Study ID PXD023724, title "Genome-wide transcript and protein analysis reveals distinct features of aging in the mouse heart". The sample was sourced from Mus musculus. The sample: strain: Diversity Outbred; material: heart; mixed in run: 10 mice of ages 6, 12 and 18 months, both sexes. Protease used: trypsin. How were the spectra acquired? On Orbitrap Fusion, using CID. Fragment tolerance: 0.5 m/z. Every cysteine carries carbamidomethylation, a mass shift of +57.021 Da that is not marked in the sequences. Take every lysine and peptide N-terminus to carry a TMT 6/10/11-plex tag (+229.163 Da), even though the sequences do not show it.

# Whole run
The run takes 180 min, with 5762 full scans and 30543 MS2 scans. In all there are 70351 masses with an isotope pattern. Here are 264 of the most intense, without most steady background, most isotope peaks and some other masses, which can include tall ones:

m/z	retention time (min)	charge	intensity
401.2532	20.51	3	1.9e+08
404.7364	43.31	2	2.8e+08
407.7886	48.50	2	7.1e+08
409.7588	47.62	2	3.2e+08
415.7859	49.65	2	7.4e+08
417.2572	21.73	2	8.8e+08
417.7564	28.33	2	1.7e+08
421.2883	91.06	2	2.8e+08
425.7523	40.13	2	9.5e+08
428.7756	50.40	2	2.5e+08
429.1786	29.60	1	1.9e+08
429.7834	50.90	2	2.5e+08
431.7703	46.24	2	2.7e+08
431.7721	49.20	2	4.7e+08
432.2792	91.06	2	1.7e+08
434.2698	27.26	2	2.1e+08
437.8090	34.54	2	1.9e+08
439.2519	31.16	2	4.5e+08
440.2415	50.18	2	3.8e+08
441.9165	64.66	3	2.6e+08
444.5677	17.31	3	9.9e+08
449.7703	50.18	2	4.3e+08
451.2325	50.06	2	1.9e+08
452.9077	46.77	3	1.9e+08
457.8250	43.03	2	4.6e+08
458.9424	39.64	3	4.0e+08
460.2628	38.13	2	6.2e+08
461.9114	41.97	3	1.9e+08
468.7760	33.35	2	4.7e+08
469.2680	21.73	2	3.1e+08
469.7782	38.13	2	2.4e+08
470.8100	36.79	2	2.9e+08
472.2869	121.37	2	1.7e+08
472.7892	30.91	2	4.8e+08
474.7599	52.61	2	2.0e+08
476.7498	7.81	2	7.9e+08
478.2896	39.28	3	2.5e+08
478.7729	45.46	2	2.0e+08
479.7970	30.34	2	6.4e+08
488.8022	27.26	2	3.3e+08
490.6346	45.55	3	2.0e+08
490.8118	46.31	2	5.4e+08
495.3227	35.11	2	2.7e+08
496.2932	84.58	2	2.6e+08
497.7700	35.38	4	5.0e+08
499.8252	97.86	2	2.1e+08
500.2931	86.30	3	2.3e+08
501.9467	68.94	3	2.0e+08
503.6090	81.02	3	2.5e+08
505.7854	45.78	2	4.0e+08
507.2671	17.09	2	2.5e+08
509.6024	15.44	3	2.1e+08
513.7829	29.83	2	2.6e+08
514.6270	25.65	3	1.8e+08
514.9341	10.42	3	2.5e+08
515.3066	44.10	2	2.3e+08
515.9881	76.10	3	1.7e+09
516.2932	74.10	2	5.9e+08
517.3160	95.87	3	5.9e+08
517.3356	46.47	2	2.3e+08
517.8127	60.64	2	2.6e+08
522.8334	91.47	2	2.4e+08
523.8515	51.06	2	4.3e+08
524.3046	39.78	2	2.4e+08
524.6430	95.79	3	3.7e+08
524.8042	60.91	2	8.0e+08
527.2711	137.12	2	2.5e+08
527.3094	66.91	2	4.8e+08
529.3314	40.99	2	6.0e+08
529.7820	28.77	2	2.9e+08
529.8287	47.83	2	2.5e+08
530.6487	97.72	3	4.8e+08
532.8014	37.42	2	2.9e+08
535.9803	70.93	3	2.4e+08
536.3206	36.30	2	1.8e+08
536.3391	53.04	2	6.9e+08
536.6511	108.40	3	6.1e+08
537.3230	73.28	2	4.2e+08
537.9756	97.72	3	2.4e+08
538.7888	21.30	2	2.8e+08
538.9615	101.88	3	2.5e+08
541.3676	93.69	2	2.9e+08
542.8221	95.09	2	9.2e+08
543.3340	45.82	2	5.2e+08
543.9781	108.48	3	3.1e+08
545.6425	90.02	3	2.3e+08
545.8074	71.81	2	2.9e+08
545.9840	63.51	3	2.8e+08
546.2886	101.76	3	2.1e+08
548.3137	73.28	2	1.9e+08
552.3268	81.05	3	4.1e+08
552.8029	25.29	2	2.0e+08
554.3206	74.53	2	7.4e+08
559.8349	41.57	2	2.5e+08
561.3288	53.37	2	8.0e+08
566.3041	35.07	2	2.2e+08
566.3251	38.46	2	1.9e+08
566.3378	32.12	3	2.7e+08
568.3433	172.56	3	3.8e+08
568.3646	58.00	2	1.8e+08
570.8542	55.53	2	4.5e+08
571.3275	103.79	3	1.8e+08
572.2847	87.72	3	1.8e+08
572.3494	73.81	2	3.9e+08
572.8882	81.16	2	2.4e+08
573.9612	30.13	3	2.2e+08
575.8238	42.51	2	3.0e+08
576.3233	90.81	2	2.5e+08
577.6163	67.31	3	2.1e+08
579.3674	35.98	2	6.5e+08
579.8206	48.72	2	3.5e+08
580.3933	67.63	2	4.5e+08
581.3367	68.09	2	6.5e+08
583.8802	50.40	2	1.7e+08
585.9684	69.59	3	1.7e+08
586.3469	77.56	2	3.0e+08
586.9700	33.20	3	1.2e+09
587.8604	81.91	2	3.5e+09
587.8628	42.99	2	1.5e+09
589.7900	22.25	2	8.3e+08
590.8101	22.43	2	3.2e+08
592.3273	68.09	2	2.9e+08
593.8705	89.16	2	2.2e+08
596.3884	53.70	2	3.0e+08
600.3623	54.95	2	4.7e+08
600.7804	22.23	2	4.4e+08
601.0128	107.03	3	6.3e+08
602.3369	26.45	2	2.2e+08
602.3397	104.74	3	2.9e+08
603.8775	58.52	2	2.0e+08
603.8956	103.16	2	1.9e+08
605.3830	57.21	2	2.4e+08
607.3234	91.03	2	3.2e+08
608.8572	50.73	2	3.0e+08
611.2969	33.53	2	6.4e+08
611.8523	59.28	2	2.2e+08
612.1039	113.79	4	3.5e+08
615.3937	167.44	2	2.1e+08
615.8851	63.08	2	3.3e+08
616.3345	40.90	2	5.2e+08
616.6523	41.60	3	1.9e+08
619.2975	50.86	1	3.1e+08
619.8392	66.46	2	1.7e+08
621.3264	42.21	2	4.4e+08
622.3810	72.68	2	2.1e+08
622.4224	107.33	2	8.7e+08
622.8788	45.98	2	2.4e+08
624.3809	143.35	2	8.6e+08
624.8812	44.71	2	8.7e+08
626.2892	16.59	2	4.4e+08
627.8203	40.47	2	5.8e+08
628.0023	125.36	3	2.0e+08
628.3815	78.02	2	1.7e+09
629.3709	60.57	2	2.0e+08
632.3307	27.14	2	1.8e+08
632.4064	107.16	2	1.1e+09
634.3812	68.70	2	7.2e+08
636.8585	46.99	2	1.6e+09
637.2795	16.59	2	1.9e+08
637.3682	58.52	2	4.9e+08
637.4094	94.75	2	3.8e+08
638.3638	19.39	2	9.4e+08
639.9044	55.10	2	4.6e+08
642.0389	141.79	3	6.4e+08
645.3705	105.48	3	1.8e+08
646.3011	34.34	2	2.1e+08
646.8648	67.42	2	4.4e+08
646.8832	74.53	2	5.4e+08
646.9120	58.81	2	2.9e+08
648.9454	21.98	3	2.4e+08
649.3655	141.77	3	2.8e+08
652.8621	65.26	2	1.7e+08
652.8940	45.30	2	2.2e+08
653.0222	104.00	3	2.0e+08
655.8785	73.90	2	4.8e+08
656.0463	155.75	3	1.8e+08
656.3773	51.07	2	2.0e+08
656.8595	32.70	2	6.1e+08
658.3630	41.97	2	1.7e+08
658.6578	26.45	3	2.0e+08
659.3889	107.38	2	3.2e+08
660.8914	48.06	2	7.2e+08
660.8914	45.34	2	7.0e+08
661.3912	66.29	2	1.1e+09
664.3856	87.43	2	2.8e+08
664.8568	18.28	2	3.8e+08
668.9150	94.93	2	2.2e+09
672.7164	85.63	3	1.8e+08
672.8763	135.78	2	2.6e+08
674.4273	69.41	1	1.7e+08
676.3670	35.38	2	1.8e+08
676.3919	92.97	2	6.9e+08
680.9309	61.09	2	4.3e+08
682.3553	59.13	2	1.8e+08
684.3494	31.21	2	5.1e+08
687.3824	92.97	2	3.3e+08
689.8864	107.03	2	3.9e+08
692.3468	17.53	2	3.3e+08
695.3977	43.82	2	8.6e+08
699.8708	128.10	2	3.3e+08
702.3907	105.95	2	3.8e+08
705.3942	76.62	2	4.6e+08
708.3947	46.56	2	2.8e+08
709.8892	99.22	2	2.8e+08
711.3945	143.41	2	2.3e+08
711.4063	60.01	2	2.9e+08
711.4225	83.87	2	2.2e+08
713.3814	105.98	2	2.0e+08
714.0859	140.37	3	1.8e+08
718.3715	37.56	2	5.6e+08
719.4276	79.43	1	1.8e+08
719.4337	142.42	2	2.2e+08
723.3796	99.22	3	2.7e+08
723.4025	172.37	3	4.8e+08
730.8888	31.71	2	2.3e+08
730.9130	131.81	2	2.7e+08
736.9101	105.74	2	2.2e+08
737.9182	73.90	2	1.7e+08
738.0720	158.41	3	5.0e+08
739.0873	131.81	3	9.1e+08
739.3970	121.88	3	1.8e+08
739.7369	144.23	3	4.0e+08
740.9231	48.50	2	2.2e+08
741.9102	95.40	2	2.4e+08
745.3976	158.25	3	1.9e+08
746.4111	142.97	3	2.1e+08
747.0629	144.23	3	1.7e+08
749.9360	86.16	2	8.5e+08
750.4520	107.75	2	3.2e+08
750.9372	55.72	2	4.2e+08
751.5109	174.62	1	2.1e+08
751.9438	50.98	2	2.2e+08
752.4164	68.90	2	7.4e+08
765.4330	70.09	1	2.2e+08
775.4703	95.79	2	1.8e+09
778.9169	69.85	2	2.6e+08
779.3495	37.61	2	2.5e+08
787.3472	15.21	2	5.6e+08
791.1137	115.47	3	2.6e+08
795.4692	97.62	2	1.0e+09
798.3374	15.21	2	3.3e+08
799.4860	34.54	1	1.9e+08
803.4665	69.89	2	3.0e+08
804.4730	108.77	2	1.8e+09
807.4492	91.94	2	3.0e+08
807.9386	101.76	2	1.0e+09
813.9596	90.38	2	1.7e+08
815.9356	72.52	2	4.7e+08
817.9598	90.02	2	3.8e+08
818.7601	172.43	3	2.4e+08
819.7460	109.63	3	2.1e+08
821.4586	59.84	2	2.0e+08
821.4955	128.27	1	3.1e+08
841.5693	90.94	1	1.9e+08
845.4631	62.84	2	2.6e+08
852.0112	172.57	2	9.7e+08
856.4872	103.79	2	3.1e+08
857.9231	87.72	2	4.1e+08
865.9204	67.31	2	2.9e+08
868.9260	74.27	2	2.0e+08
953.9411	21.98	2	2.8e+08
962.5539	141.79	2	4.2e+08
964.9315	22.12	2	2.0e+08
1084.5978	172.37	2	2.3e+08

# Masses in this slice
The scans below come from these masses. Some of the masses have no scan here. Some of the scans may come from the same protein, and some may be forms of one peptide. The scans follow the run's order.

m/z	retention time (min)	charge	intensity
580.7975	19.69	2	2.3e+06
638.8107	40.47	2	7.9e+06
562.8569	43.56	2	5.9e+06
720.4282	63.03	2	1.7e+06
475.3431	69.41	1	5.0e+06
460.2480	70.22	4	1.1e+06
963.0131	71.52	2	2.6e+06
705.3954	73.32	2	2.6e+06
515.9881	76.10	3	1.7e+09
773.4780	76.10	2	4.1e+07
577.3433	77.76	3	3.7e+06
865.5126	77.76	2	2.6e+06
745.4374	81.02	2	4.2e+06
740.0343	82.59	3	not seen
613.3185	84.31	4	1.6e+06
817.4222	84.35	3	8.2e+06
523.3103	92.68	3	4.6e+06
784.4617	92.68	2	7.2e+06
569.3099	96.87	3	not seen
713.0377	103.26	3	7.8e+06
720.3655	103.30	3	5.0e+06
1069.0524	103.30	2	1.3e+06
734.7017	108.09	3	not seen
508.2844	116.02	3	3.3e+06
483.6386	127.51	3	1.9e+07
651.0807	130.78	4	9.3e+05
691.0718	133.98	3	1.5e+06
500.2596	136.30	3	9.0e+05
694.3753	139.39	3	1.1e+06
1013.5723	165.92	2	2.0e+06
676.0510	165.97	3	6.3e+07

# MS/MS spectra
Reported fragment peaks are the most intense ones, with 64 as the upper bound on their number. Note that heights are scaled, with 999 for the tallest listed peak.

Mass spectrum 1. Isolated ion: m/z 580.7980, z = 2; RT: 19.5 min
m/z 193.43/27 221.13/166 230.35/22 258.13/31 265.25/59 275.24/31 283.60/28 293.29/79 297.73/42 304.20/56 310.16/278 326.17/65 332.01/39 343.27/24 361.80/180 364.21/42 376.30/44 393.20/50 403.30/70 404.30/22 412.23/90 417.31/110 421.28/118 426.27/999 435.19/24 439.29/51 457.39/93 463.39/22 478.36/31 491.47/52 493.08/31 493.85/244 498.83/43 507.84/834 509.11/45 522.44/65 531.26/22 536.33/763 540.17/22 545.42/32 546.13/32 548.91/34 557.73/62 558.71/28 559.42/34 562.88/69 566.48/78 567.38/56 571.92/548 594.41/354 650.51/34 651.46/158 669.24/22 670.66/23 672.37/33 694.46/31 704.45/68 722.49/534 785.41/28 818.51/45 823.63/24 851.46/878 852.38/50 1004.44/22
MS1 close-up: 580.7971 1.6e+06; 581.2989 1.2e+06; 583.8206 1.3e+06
Interpretation: IGGHGAEYGA [99%]
Peak labels:
426.27: b7^2+
851.46: b7
507.84: b8^2+
536.33: b9^2+
571.92: precursor-H2O^2+
722.49: b6
594.41: b4
310.16: y3
361.80: b6^2+
651.46: b5
421.28: y4-H2O
417.31: b7-H2O^2+
457.39: b3
566.48: a4
852.38: b7 13C
818.51: y9
694.46: a6
343.27: b1

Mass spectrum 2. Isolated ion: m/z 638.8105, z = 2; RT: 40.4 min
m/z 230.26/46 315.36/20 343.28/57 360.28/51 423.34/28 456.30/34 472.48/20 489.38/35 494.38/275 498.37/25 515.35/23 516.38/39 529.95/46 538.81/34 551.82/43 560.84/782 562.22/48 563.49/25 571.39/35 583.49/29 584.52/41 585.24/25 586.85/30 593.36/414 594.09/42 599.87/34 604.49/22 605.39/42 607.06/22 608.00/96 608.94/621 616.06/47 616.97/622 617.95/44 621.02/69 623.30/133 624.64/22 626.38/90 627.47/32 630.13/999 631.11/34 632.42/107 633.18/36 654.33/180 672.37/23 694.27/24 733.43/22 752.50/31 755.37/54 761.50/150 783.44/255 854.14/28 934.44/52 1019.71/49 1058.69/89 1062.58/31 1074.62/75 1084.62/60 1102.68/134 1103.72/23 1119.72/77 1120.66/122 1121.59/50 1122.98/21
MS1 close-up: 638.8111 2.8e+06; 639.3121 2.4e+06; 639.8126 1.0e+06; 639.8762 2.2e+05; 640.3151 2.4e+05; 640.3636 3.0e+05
Interpretation: ICEEAFTR, carrying a sodium ion in place of a proton (+21.982 Da) at an undetermined site [90%]
Peak labels:
630.13: precursor-H2O^2+
494.38: y4
783.44: b4
654.33: b3
1102.68: b7
623.30: y5
626.38: a3
1074.62: a7
1084.62: b7-H2O
343.28: b1
755.37: a4
934.44: y7
605.39: y5-H2O
423.34: y3
1103.72: b7 13C
315.36: a1

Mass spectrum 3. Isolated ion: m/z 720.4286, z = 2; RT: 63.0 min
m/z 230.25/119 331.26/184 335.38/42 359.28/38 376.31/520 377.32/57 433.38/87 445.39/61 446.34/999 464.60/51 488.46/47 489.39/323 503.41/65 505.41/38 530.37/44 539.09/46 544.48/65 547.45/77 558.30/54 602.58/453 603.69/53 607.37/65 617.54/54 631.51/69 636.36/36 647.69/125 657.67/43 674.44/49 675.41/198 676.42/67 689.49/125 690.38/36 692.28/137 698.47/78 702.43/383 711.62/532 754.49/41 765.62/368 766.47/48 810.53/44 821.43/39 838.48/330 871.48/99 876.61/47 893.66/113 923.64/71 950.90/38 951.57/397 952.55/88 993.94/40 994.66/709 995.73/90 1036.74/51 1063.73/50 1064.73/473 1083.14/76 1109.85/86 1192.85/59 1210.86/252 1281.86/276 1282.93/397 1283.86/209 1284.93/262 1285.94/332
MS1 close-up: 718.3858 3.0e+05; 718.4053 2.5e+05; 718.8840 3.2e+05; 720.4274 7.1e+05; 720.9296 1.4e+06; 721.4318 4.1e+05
Interpretation: TDTQYLLK [99%]
Peak labels:
446.34: b2
994.66: y6
711.62: precursor-H2O^2+
376.31: y1
1064.73: b7
602.58: y3
951.57: b6
765.62: y4
838.48: b5
489.39: y2
675.41: b4
331.26: b1
893.66: y5
995.73: y6 13C
952.55: b6 13C
1109.85: y7
547.45: b3
923.64: a6
676.42: b4 13C
377.32: y1 13C
603.69: y3 13C
1036.74: a7
766.47: y4 13C
876.61: y5-NH3
810.53: a5
530.37: b3-NH3
821.43: b5-NH3
359.28: y1-NH3

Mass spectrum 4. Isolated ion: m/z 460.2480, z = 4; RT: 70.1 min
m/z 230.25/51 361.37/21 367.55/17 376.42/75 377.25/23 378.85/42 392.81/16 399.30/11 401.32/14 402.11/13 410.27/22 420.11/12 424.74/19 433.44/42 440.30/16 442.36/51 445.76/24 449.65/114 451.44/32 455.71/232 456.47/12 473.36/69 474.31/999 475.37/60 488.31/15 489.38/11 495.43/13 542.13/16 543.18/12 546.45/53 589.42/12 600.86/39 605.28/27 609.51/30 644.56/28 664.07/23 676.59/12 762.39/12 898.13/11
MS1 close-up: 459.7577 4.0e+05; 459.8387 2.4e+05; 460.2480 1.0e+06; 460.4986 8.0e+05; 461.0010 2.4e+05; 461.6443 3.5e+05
Interpretation: EDLRLPEGDLGK with a calcium ion in place of two protons (+37.947 Da); the site is not settled [30%]; or something else [70%]
Peak labels:
474.31: b2
449.65: y10-H2O^3+
376.42: y1
475.37: b2 13C
546.45: y3
378.85: y5^2+
433.44: y2
377.25: y1 13C

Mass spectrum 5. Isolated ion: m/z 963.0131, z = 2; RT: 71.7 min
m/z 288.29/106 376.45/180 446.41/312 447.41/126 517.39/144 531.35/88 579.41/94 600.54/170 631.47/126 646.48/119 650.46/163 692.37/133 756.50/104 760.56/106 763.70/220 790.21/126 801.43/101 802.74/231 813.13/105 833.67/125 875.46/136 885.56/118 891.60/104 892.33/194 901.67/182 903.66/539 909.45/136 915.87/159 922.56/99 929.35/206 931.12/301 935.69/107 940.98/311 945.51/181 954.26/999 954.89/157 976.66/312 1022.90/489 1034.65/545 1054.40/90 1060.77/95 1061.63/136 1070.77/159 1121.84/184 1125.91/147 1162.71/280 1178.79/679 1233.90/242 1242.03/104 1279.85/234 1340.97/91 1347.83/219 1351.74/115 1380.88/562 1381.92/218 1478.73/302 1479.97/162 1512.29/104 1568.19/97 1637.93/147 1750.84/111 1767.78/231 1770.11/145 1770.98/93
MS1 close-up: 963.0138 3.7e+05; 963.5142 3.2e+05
Interpretation: DTVTTGVMGAANMAK [99%]
Peak labels:
954.26: precursor-H2O^2+
1178.79: y10
1380.88: y12
1034.65: b8
903.66: b7
1022.90: y8
446.41: b2
1478.73: b13
1162.71: b10
1233.90: b11
1279.85: y11
763.70: y5
1347.83: b12
1381.92: y12 13C
1121.84: y9
376.45: y1
1479.97: y13
517.39: a3
646.48: b4
885.56: b7-H2O
891.60: y7

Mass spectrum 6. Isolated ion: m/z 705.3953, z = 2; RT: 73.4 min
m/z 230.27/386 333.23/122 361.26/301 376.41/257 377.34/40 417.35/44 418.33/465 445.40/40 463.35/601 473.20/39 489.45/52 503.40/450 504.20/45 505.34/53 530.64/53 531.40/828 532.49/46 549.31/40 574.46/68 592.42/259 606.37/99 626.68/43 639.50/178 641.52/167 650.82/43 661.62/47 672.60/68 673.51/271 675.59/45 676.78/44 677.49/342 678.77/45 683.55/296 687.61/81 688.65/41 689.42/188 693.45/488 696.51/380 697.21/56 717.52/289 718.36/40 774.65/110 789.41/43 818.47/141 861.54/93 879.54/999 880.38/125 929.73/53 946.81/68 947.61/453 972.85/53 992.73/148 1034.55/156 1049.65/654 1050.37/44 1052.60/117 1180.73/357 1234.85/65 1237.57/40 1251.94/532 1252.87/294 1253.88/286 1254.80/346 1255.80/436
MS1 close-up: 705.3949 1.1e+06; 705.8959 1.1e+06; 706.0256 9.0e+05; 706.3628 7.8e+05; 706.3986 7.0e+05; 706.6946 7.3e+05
Interpretation: MGIWTESK [99%]
Peak labels:
879.54: y5
531.40: b3
1049.65: y7
463.35: y2
693.45: y4
418.33: b2
947.61: b6
503.40: a3
696.51: precursor-H2O^2+
361.26: b1
717.52: b4
592.42: y3
376.41: y1
689.42: a4
1034.55: b7
992.73: y6
818.47: b5
880.38: y5 13C
333.23: a1
861.54: y5-H2O
574.46: y3-H2O
532.49: b3 13C
675.59: y4-H2O
377.34: y1 13C
445.40: y2-H2O
718.36: b4 13C

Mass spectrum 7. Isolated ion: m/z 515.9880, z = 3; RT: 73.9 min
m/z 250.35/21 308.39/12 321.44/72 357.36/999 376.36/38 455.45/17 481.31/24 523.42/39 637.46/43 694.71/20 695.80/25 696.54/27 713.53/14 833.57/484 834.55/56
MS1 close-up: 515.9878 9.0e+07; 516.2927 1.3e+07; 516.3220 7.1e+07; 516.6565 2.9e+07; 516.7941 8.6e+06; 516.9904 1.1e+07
Interpretation: LRVDPVNFK [99%]
Peak labels:
357.36: b4^2+
833.57: y5
834.55: y5 13C
637.46: y3
523.42: y2
376.36: y1
696.54: b4-NH3
481.31: b2-H2O
250.35: b2^2+
713.53: b4

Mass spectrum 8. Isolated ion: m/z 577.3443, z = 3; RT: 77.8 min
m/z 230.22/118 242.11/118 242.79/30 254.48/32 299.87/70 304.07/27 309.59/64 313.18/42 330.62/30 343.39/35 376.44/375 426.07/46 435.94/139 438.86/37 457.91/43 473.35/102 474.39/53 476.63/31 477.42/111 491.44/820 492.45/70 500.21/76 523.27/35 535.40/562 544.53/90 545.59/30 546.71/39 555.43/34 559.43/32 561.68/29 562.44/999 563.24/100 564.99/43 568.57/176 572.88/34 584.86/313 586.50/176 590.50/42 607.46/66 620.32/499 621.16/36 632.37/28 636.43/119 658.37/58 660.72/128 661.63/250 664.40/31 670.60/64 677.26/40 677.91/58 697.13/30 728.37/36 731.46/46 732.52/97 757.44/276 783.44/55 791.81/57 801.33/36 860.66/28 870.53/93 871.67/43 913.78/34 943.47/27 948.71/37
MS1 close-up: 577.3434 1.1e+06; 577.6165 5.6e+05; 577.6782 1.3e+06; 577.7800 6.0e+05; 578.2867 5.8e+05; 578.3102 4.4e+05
Interpretation: QTQAVLQAVADK [99%]
Peak labels:
562.44: y3
491.44: y2
535.40: b8^2+
620.32: b10^2+
376.44: y1
584.86: b9^2+
757.44: b5
661.63: y4
435.94: b6^2+
636.43: y10^2+
230.22: b2^2+
473.35: y2-H2O
732.52: y5
870.53: b6
544.53: y3-H2O
492.45: y2 13C
658.37: b4
871.67: b6 13C
559.43: a3
545.59: y3-H2O 13C
860.66: y6

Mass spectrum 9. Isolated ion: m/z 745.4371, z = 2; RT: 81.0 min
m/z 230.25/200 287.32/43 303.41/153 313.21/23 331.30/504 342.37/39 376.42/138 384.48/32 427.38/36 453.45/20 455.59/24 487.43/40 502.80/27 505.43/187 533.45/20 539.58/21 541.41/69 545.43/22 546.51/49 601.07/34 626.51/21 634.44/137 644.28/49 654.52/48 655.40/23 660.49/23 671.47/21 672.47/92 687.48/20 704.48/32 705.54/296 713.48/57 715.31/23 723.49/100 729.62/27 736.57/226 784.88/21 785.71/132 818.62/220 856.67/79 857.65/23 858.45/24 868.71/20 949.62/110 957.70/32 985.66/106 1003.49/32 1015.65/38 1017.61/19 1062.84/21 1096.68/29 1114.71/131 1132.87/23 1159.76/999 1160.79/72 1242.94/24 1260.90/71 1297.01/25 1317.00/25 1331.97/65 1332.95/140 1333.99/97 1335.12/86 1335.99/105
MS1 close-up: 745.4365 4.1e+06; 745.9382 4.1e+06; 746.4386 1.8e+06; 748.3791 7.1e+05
Interpretation: TPLMIAEEK [99%]
Peak labels:
1159.76: y8
331.30: b1
705.54: y4
736.57: precursor-H2O^2+
818.62: y5
505.43: y2
303.41: a1
376.42: y1
634.44: y3
785.71: b5
1114.71: b8
949.62: y6
985.66: b7
672.47: b4
856.67: b6
1160.79: y8 13C
541.41: b3
654.52: b4-H2O
487.43: y2-H2O
957.70: a7
1096.68: b8-H2O
857.65: b6 13C
655.40: b4-H2O 13C
1062.84: y7
687.48: y4-H2O

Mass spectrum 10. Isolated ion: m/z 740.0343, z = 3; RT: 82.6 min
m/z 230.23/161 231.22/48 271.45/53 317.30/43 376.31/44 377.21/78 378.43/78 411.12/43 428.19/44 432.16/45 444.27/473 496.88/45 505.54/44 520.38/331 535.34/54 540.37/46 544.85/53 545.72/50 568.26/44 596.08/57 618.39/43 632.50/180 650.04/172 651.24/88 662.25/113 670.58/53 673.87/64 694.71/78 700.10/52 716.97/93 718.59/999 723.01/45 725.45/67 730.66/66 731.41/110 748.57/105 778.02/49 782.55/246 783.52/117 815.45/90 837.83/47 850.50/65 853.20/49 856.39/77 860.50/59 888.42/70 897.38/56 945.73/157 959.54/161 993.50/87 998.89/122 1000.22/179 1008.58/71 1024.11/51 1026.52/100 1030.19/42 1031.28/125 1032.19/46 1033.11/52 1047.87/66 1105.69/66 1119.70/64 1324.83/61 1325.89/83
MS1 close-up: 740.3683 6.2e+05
Interpretation: VDTSPTPVSWDVM(+15.99)CK with a sodium ion in place of a proton (+21.982 Da); the site is not settled [90%]
Peak labels:
718.59: b11^2+
444.27: b2
782.55: y4
632.50: b4
945.73: y14^2+
783.52: y4 13C
1026.52: b8
1008.58: b8-H2O
1105.69: y6
376.31: y1

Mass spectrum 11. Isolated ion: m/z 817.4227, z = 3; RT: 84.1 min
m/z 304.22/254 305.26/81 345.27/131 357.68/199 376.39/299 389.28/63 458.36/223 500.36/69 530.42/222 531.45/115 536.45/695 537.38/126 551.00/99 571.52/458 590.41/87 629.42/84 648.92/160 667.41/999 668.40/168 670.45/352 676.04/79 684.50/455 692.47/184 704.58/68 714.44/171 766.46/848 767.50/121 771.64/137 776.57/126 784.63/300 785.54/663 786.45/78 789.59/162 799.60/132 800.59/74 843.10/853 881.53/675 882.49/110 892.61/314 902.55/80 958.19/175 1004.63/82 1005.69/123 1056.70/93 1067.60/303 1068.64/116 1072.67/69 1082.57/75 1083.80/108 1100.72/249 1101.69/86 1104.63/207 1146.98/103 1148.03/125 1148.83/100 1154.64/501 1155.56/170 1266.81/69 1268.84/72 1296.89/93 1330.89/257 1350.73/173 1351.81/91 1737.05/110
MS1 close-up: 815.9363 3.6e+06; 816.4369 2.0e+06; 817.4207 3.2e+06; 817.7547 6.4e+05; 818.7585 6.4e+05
Interpretation: NRVDTSPTPVSWDVMCK [99%]
Peak labels:
667.41: y3
843.10: b13^2+
766.46: y4
536.45: y2
881.53: y5
785.54: b12^2+
1154.64: y7
571.52: a3
892.61: b14^2+
1067.60: y6
376.39: y1
1100.72: b8
357.68: b4^2+
692.47: b11^2+
958.19: b15^2+
1350.73: y9
714.44: b4
1155.56: y7 13C
668.40: y3 13C
648.92: b10^2+
537.38: y2 13C
776.57: b12-H2O^2+
767.50: y4 13C
1068.64: y6 13C
882.49: y5 13C
1737.05: y13
551.00: b8^2+
1296.89: b10
1351.81: y9 13C
590.41: b9-H2O^2+
1101.69: b8 13C
902.55: b6
676.04: y9^2+
1082.57: b8-H2O
1268.84: a10
1072.67: a8
500.36: b2

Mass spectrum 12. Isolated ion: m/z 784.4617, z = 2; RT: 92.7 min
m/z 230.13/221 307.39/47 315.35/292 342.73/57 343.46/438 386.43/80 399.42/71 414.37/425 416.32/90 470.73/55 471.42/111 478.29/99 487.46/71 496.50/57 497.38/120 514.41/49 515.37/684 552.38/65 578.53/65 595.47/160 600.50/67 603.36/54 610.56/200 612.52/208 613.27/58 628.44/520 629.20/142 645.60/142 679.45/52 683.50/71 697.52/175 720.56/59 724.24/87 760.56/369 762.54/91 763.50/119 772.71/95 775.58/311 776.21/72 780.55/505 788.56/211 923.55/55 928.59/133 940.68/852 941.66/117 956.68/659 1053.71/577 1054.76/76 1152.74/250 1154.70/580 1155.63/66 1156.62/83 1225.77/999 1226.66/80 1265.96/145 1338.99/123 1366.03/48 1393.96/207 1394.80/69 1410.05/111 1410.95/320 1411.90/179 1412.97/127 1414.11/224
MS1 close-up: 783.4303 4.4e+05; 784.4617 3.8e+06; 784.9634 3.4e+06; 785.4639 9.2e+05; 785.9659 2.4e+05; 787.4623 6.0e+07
Interpretation: LATLCPAPVLQR [99%]
Peak labels:
1225.77: y11
940.68: y8
515.37: y4 or b3
956.68: b7
1154.70: y10
1053.71: y9
628.44: b4
780.55: y7
343.46: b1
414.37: b2
760.56: a5
775.58: precursor-H2O^2+
315.35: a1
1152.74: b9
788.56: b5
612.52: y5
1393.96: b11
610.56: b4-H2O
595.47: y5-NH3
1265.96: b10
497.38: b3-H2O or y4-H2O
763.50: y7-NH3
941.66: y8 13C
762.54: y7-H2O
416.32: y3
386.43: a2
1226.66: y11 13C
1054.76: y9 13C
683.50: y6
487.46: a3
399.42: y3-NH3
1394.80: b11 13C
600.50: a4
1155.63: y10 13C
923.55: y8-NH3
470.73: y8^2+

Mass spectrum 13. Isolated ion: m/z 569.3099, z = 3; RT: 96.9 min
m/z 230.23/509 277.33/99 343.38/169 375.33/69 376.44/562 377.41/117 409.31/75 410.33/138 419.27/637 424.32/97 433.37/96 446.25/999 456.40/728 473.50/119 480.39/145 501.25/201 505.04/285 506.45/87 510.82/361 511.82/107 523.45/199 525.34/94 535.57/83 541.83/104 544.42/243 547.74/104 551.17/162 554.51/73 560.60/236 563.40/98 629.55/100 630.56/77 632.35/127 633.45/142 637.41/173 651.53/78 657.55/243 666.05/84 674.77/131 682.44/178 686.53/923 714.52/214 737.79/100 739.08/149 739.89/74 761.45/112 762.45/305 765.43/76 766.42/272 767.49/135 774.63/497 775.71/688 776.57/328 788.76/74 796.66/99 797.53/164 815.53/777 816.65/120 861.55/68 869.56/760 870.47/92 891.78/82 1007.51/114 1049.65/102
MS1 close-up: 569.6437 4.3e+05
Interpretation: ISNIPDEYFK with a sodium ion in place of a proton (+21.982 Da) (unlocalised) [90%]
Peak labels:
446.25: b6^2+
686.53: y3
815.53: y4
376.44: y1
510.82: b7^2+
544.42: b3
657.55: b4
523.45: y2
682.44: y9^2+
343.38: b1
797.53: y4-H2O
816.65: y4 13C
377.41: y1 13C
1049.65: y6
629.55: a4
563.40: precursor-H2O^3+
525.34: y6^2+
506.45: y2-NH3
666.05: b9^2+

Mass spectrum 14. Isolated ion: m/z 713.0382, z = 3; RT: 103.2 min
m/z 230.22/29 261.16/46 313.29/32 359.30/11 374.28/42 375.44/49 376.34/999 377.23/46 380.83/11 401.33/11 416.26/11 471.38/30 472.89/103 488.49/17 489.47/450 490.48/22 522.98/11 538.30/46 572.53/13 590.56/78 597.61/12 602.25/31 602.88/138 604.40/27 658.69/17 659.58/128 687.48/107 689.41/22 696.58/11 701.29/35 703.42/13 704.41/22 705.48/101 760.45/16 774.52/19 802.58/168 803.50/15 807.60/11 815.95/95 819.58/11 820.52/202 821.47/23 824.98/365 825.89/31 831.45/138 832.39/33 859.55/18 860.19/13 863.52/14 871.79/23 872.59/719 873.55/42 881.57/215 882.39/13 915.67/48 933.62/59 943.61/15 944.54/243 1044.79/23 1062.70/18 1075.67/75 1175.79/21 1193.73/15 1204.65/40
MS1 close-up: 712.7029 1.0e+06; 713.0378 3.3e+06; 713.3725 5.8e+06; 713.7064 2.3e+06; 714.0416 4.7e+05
Interpretation: CGNQAAIMELDDTLK [99%]
Peak labels:
376.34: y1
872.59: b14-H2O^2+
489.47: y2
824.98: b13^2+
944.54: b7
881.57: b14^2+
820.52: y5
802.58: y5-H2O
602.88: b9^2+
831.45: b6
659.58: b10^2+
687.48: y4-H2O
472.89: b7^2+
705.48: y4
815.95: b13-H2O^2+
590.56: y3
1075.67: b8
933.62: y6
915.67: y6-H2O
538.30: b8^2+
377.23: y1 13C
1204.65: b9
832.39: b6 13C
471.38: y2-H2O
821.47: y5 13C
490.48: y2 13C
760.45: b5
1193.73: y8
803.50: y5-H2O 13C

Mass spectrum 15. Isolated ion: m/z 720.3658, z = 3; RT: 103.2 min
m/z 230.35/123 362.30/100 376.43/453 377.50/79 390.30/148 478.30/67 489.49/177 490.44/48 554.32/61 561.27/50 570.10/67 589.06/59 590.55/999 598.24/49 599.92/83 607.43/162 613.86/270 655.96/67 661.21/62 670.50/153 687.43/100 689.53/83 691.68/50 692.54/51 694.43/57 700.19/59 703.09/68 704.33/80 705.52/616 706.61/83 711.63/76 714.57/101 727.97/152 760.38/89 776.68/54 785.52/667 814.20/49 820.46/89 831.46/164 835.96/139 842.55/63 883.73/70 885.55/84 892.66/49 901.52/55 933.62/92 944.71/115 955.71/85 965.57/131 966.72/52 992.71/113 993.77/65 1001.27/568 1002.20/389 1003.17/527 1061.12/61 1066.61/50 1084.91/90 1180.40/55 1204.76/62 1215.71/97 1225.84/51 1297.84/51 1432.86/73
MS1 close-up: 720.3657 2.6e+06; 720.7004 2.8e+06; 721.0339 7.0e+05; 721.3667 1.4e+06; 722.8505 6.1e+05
Interpretation: unidentified

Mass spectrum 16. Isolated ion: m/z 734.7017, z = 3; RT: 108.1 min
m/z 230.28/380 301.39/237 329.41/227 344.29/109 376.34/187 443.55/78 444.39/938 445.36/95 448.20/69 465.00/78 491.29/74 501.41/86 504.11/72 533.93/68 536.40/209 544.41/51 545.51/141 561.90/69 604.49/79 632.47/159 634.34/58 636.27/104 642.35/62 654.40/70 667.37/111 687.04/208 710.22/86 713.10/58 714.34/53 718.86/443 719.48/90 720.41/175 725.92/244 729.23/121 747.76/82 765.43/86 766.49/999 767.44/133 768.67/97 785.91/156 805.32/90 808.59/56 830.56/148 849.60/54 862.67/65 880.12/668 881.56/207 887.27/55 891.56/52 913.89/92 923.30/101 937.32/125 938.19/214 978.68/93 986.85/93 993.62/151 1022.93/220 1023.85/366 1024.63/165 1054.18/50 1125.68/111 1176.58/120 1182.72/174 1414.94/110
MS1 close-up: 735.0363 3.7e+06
Interpretation: no confident match

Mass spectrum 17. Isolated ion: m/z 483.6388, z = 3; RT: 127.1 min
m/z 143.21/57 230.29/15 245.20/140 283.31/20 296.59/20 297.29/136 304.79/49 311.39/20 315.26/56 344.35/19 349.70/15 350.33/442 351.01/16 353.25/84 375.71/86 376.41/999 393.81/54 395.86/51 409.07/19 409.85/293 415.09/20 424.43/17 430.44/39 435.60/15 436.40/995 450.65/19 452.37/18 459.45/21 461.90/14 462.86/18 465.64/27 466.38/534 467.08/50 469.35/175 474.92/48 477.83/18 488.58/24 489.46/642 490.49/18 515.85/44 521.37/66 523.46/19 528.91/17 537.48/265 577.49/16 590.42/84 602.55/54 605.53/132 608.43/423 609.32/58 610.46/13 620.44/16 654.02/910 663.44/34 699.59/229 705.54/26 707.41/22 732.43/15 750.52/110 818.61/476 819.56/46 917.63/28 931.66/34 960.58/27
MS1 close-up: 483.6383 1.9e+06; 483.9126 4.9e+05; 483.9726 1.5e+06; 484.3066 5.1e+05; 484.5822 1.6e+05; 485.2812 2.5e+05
Interpretation: RDARPLLK with a sodium ion in place of a proton (+21.982 Da) (unlocalised) [70%]; or something else [30%]
Peak labels:
376.41: y1
489.46: y2
350.33: y4^2+
537.48: b7^2+
699.59: y4
245.20: y2^2+ or b4-H2O^3+
750.52: b4
375.71: b4^2+
602.55: y3
960.58: b6
490.49: y2 13C

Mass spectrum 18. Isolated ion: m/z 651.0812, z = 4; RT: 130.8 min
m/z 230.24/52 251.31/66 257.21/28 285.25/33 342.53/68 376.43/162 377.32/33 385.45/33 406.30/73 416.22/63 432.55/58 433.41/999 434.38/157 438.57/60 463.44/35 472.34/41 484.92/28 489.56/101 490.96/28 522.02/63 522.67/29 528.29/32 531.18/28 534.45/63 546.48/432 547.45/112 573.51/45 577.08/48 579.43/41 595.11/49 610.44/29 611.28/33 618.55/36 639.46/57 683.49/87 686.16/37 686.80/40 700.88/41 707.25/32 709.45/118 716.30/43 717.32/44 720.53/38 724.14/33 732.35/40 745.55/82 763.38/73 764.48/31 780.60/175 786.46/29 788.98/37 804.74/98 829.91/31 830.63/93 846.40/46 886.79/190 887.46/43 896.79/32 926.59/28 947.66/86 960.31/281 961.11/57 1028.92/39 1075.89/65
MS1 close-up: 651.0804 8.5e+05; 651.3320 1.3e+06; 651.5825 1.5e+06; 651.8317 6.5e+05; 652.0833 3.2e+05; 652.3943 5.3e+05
Interpretation: SMTCPSTGLEEDVLFHIGK + a sodium ion in place of a proton (+21.982 Da) (site open) [90%]
Peak labels:
433.41: y2
546.48: y3
960.31: b15^2+
886.79: b14^2+
780.60: b12^2+
376.43: y1
434.38: y2 13C
709.45: b4
547.45: y3 13C
804.74: y12^2+
830.63: y5
683.49: y4
377.32: y1 13C

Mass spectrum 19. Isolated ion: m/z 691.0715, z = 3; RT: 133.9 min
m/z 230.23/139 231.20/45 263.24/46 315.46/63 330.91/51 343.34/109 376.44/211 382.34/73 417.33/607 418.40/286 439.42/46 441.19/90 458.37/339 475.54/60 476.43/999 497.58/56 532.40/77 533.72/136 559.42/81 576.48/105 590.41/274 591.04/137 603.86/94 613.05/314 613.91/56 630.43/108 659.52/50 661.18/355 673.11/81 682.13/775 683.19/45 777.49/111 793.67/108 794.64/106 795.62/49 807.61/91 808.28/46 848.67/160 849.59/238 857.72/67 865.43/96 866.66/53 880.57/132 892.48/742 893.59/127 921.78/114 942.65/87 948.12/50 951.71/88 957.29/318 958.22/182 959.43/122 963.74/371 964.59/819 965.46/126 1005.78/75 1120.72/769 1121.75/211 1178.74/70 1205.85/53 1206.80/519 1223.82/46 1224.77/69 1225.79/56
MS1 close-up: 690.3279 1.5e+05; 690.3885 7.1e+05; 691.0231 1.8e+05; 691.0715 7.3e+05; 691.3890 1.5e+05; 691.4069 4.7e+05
Interpretation: LDTAFDLDAFKK [99%]
Peak labels:
476.43: y4^2+
1120.72: b8
892.48: b6
661.18: b10-H2O^2+
458.37: b2
590.41: y6^2+
376.44: y1
1121.75: b8 13C
848.67: b11^2+
880.57: y3
893.59: b6 13C
777.49: b5
343.34: b1
630.43: b4
865.43: y11^2+
807.61: y10^2+
951.71: y4
559.42: b3
1005.78: b7
315.46: a1

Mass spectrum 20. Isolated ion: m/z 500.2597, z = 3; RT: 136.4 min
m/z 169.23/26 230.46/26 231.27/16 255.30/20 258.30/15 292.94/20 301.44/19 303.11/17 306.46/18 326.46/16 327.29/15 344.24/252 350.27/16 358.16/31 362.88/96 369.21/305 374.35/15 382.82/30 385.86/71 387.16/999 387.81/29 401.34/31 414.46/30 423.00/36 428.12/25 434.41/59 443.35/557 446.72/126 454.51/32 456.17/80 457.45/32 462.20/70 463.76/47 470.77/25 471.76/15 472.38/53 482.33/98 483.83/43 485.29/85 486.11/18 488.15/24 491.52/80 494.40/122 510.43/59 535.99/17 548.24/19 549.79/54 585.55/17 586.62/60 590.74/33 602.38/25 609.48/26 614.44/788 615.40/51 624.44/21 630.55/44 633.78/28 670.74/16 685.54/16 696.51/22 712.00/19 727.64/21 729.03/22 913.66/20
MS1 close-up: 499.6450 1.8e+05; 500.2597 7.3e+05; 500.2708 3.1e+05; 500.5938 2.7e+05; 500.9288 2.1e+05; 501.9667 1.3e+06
Interpretation: no reliable match

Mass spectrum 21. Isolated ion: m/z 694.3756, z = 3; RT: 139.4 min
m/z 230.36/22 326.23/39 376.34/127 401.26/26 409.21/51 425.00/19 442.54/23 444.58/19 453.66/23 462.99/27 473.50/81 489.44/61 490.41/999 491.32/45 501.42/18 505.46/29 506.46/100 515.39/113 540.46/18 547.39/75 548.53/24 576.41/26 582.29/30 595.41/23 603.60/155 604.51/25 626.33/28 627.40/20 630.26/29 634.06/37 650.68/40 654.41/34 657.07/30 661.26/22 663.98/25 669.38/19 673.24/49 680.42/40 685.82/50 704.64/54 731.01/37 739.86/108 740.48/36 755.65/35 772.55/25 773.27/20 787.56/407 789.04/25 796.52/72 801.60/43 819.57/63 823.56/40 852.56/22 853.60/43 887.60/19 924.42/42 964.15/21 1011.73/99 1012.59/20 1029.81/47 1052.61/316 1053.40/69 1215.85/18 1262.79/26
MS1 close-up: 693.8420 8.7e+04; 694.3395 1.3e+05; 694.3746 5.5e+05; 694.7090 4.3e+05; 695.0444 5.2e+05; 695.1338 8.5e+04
Interpretation: WMFETQPLDTINK [99%]
Peak labels:
490.41: y2
787.56: b11-H2O^2+
1052.61: b6
603.60: y3
376.34: y1
515.39: y7^2+
739.86: b10^2+
506.46: y7-H2O^2+
1011.73: y7-H2O
473.50: y2-NH3
547.39: b2
796.52: b11^2+
819.57: y5
704.64: y4
1029.81: y7
491.32: y2 13C
853.60: b12^2+
801.60: y5-H2O
823.56: b4
680.42: b9-H2O^2+
1262.79: b8
604.51: y3 13C
548.53: b2 13C
1012.59: y7-H2O 13C

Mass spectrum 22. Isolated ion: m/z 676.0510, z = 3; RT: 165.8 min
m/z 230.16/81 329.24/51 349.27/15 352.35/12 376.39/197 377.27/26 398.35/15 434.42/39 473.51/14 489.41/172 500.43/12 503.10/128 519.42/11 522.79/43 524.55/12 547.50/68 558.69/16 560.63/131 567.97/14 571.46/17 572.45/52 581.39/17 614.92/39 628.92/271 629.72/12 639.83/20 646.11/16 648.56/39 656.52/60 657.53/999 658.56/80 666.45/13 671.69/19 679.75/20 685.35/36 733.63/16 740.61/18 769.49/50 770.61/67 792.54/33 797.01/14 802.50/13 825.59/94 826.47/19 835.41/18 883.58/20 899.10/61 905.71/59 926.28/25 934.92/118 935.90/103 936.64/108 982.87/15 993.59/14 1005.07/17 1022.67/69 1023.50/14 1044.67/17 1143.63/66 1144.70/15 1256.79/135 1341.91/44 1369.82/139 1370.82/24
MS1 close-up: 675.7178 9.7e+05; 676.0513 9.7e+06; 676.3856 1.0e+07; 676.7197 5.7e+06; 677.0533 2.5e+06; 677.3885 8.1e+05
Interpretation: FGLEGCEVLIPALK with a sodium ion in place of a proton (+21.982 Da) (unlocalised) [90%]
Peak labels:
657.53: y4
628.92: b9^2+
376.39: y1
489.41: y2
1369.82: b10
1256.79: b9
560.63: y3
825.59: y13^2+
658.56: y4 13C
547.50: b3
770.61: y5
1143.63: b8
572.45: b8^2+
329.24: y4^2+
769.49: b12^2+
522.79: b7^2+
434.42: b2
648.56: a4
685.35: b10^2+
1370.82: b10 13C
1144.70: b8 13C

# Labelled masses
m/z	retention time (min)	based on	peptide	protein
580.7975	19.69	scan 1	IGGHGAEYGA	Hba (or a close relative)
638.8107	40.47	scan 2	ICEEAFTR plus a sodium ion in place of a proton (+21.982 Da), site not determined	Ogdh
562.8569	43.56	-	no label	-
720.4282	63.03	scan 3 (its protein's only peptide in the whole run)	TDTQYLLK	Serpinb8 (rests on one peptide)
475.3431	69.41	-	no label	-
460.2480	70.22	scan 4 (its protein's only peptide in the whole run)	EDLRLPEGDLGK with a calcium ion in place of two protons (+37.947 Da) (unlocalised) (only a guess)	Eif5a, if the peptide is right (rests on one peptide)
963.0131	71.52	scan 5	DTVTTGVMGAANMAK	Plin4
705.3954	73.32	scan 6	MGIWTESK	Xirp2
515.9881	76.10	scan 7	LRVDPVNFK	Hba (or a close relative)
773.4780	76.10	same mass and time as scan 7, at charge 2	LRVDPVNFK	Hba (or a close relative)
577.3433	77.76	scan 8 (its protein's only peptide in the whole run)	QTQAVLQAVADK	Akap12 (rests on one peptide)
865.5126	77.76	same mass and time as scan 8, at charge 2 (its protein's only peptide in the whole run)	QTQAVLQAVADK	Akap12 (rests on one peptide)
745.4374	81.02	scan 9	TPLMIAEEK	Xirp2
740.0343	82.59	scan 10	VDTSPTPVSWDVM(+15.99)CK, carrying a sodium ion in place of a proton (+21.982 Da) at an undetermined site	Ndufb8
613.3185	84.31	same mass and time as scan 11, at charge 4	NRVDTSPTPVSWDVMCK	Ndufb8
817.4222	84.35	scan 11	NRVDTSPTPVSWDVMCK	Ndufb8
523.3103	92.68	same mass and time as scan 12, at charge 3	LATLCPAPVLQR	Cand2
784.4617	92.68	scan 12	LATLCPAPVLQR	Cand2
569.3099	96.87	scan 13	ISNIPDEYFK with a sodium ion in place of a proton (+21.982 Da); the site is not settled	Lum
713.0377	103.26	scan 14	CGNQAAIMELDDTLK	Ppp2ca (or a close relative)
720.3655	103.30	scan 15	no label	-
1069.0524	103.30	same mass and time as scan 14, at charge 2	CGNQAAIMELDDTLK	Ppp2ca (or a close relative)
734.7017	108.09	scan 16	no label	-
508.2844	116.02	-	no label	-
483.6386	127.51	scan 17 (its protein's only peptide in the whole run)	RDARPLLK + a sodium ion in place of a proton (+21.982 Da) (site open) (uncertain)	Cep350, if the peptide is right (rests on one peptide)
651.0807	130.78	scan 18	SMTCPSTGLEEDVLFHIGK and a sodium ion in place of a proton (+21.982 Da), position not fixed by the fragments	Ogdh
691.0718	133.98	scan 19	LDTAFDLDAFKK	Ogdh
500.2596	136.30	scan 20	no label	-
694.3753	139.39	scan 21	WMFETQPLDTINK	Xirp2
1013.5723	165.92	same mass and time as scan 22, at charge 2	FGLEGCEVLIPALK and a sodium ion in place of a proton (+21.982 Da), position not fixed by the fragments	Ogdh
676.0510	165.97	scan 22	FGLEGCEVLIPALK + a sodium ion in place of a proton (+21.982 Da) (site open)	Ogdh

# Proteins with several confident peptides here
- Scans 1 and 7: 2 peptides of Hemoglobin subunit alpha (Hba, P01942). These scans cover residues 18-27 and 92-100 of its 142 residues. 1 of the peptides could also come from a close relative.
- Scans 2, 18, 19 and 22: 4 peptides of 2-oxoglutarate dehydrogenase complex component E1 (Ogdh, Q60597). These scans cover residues 278-291, 565-572, 601-619 and 1010-1021 of its 1023 residues.
- Scans 6, 9 and 21: 3 peptides of Xin actin-binding repeat-containing protein 2 (Xirp2, Q4U4S6). These scans cover residues 543-555, 1835-1842 and 2283-2291 of its 3784 residues.
- Scans 10 and 11: 2 peptides of NADH dehydrogenase [ubiquinone] 1 beta subcomplex subunit 8, mitochondrial (Ndufb8, Q9D6J5). These scans cover residues 115-131 of its 186 residues.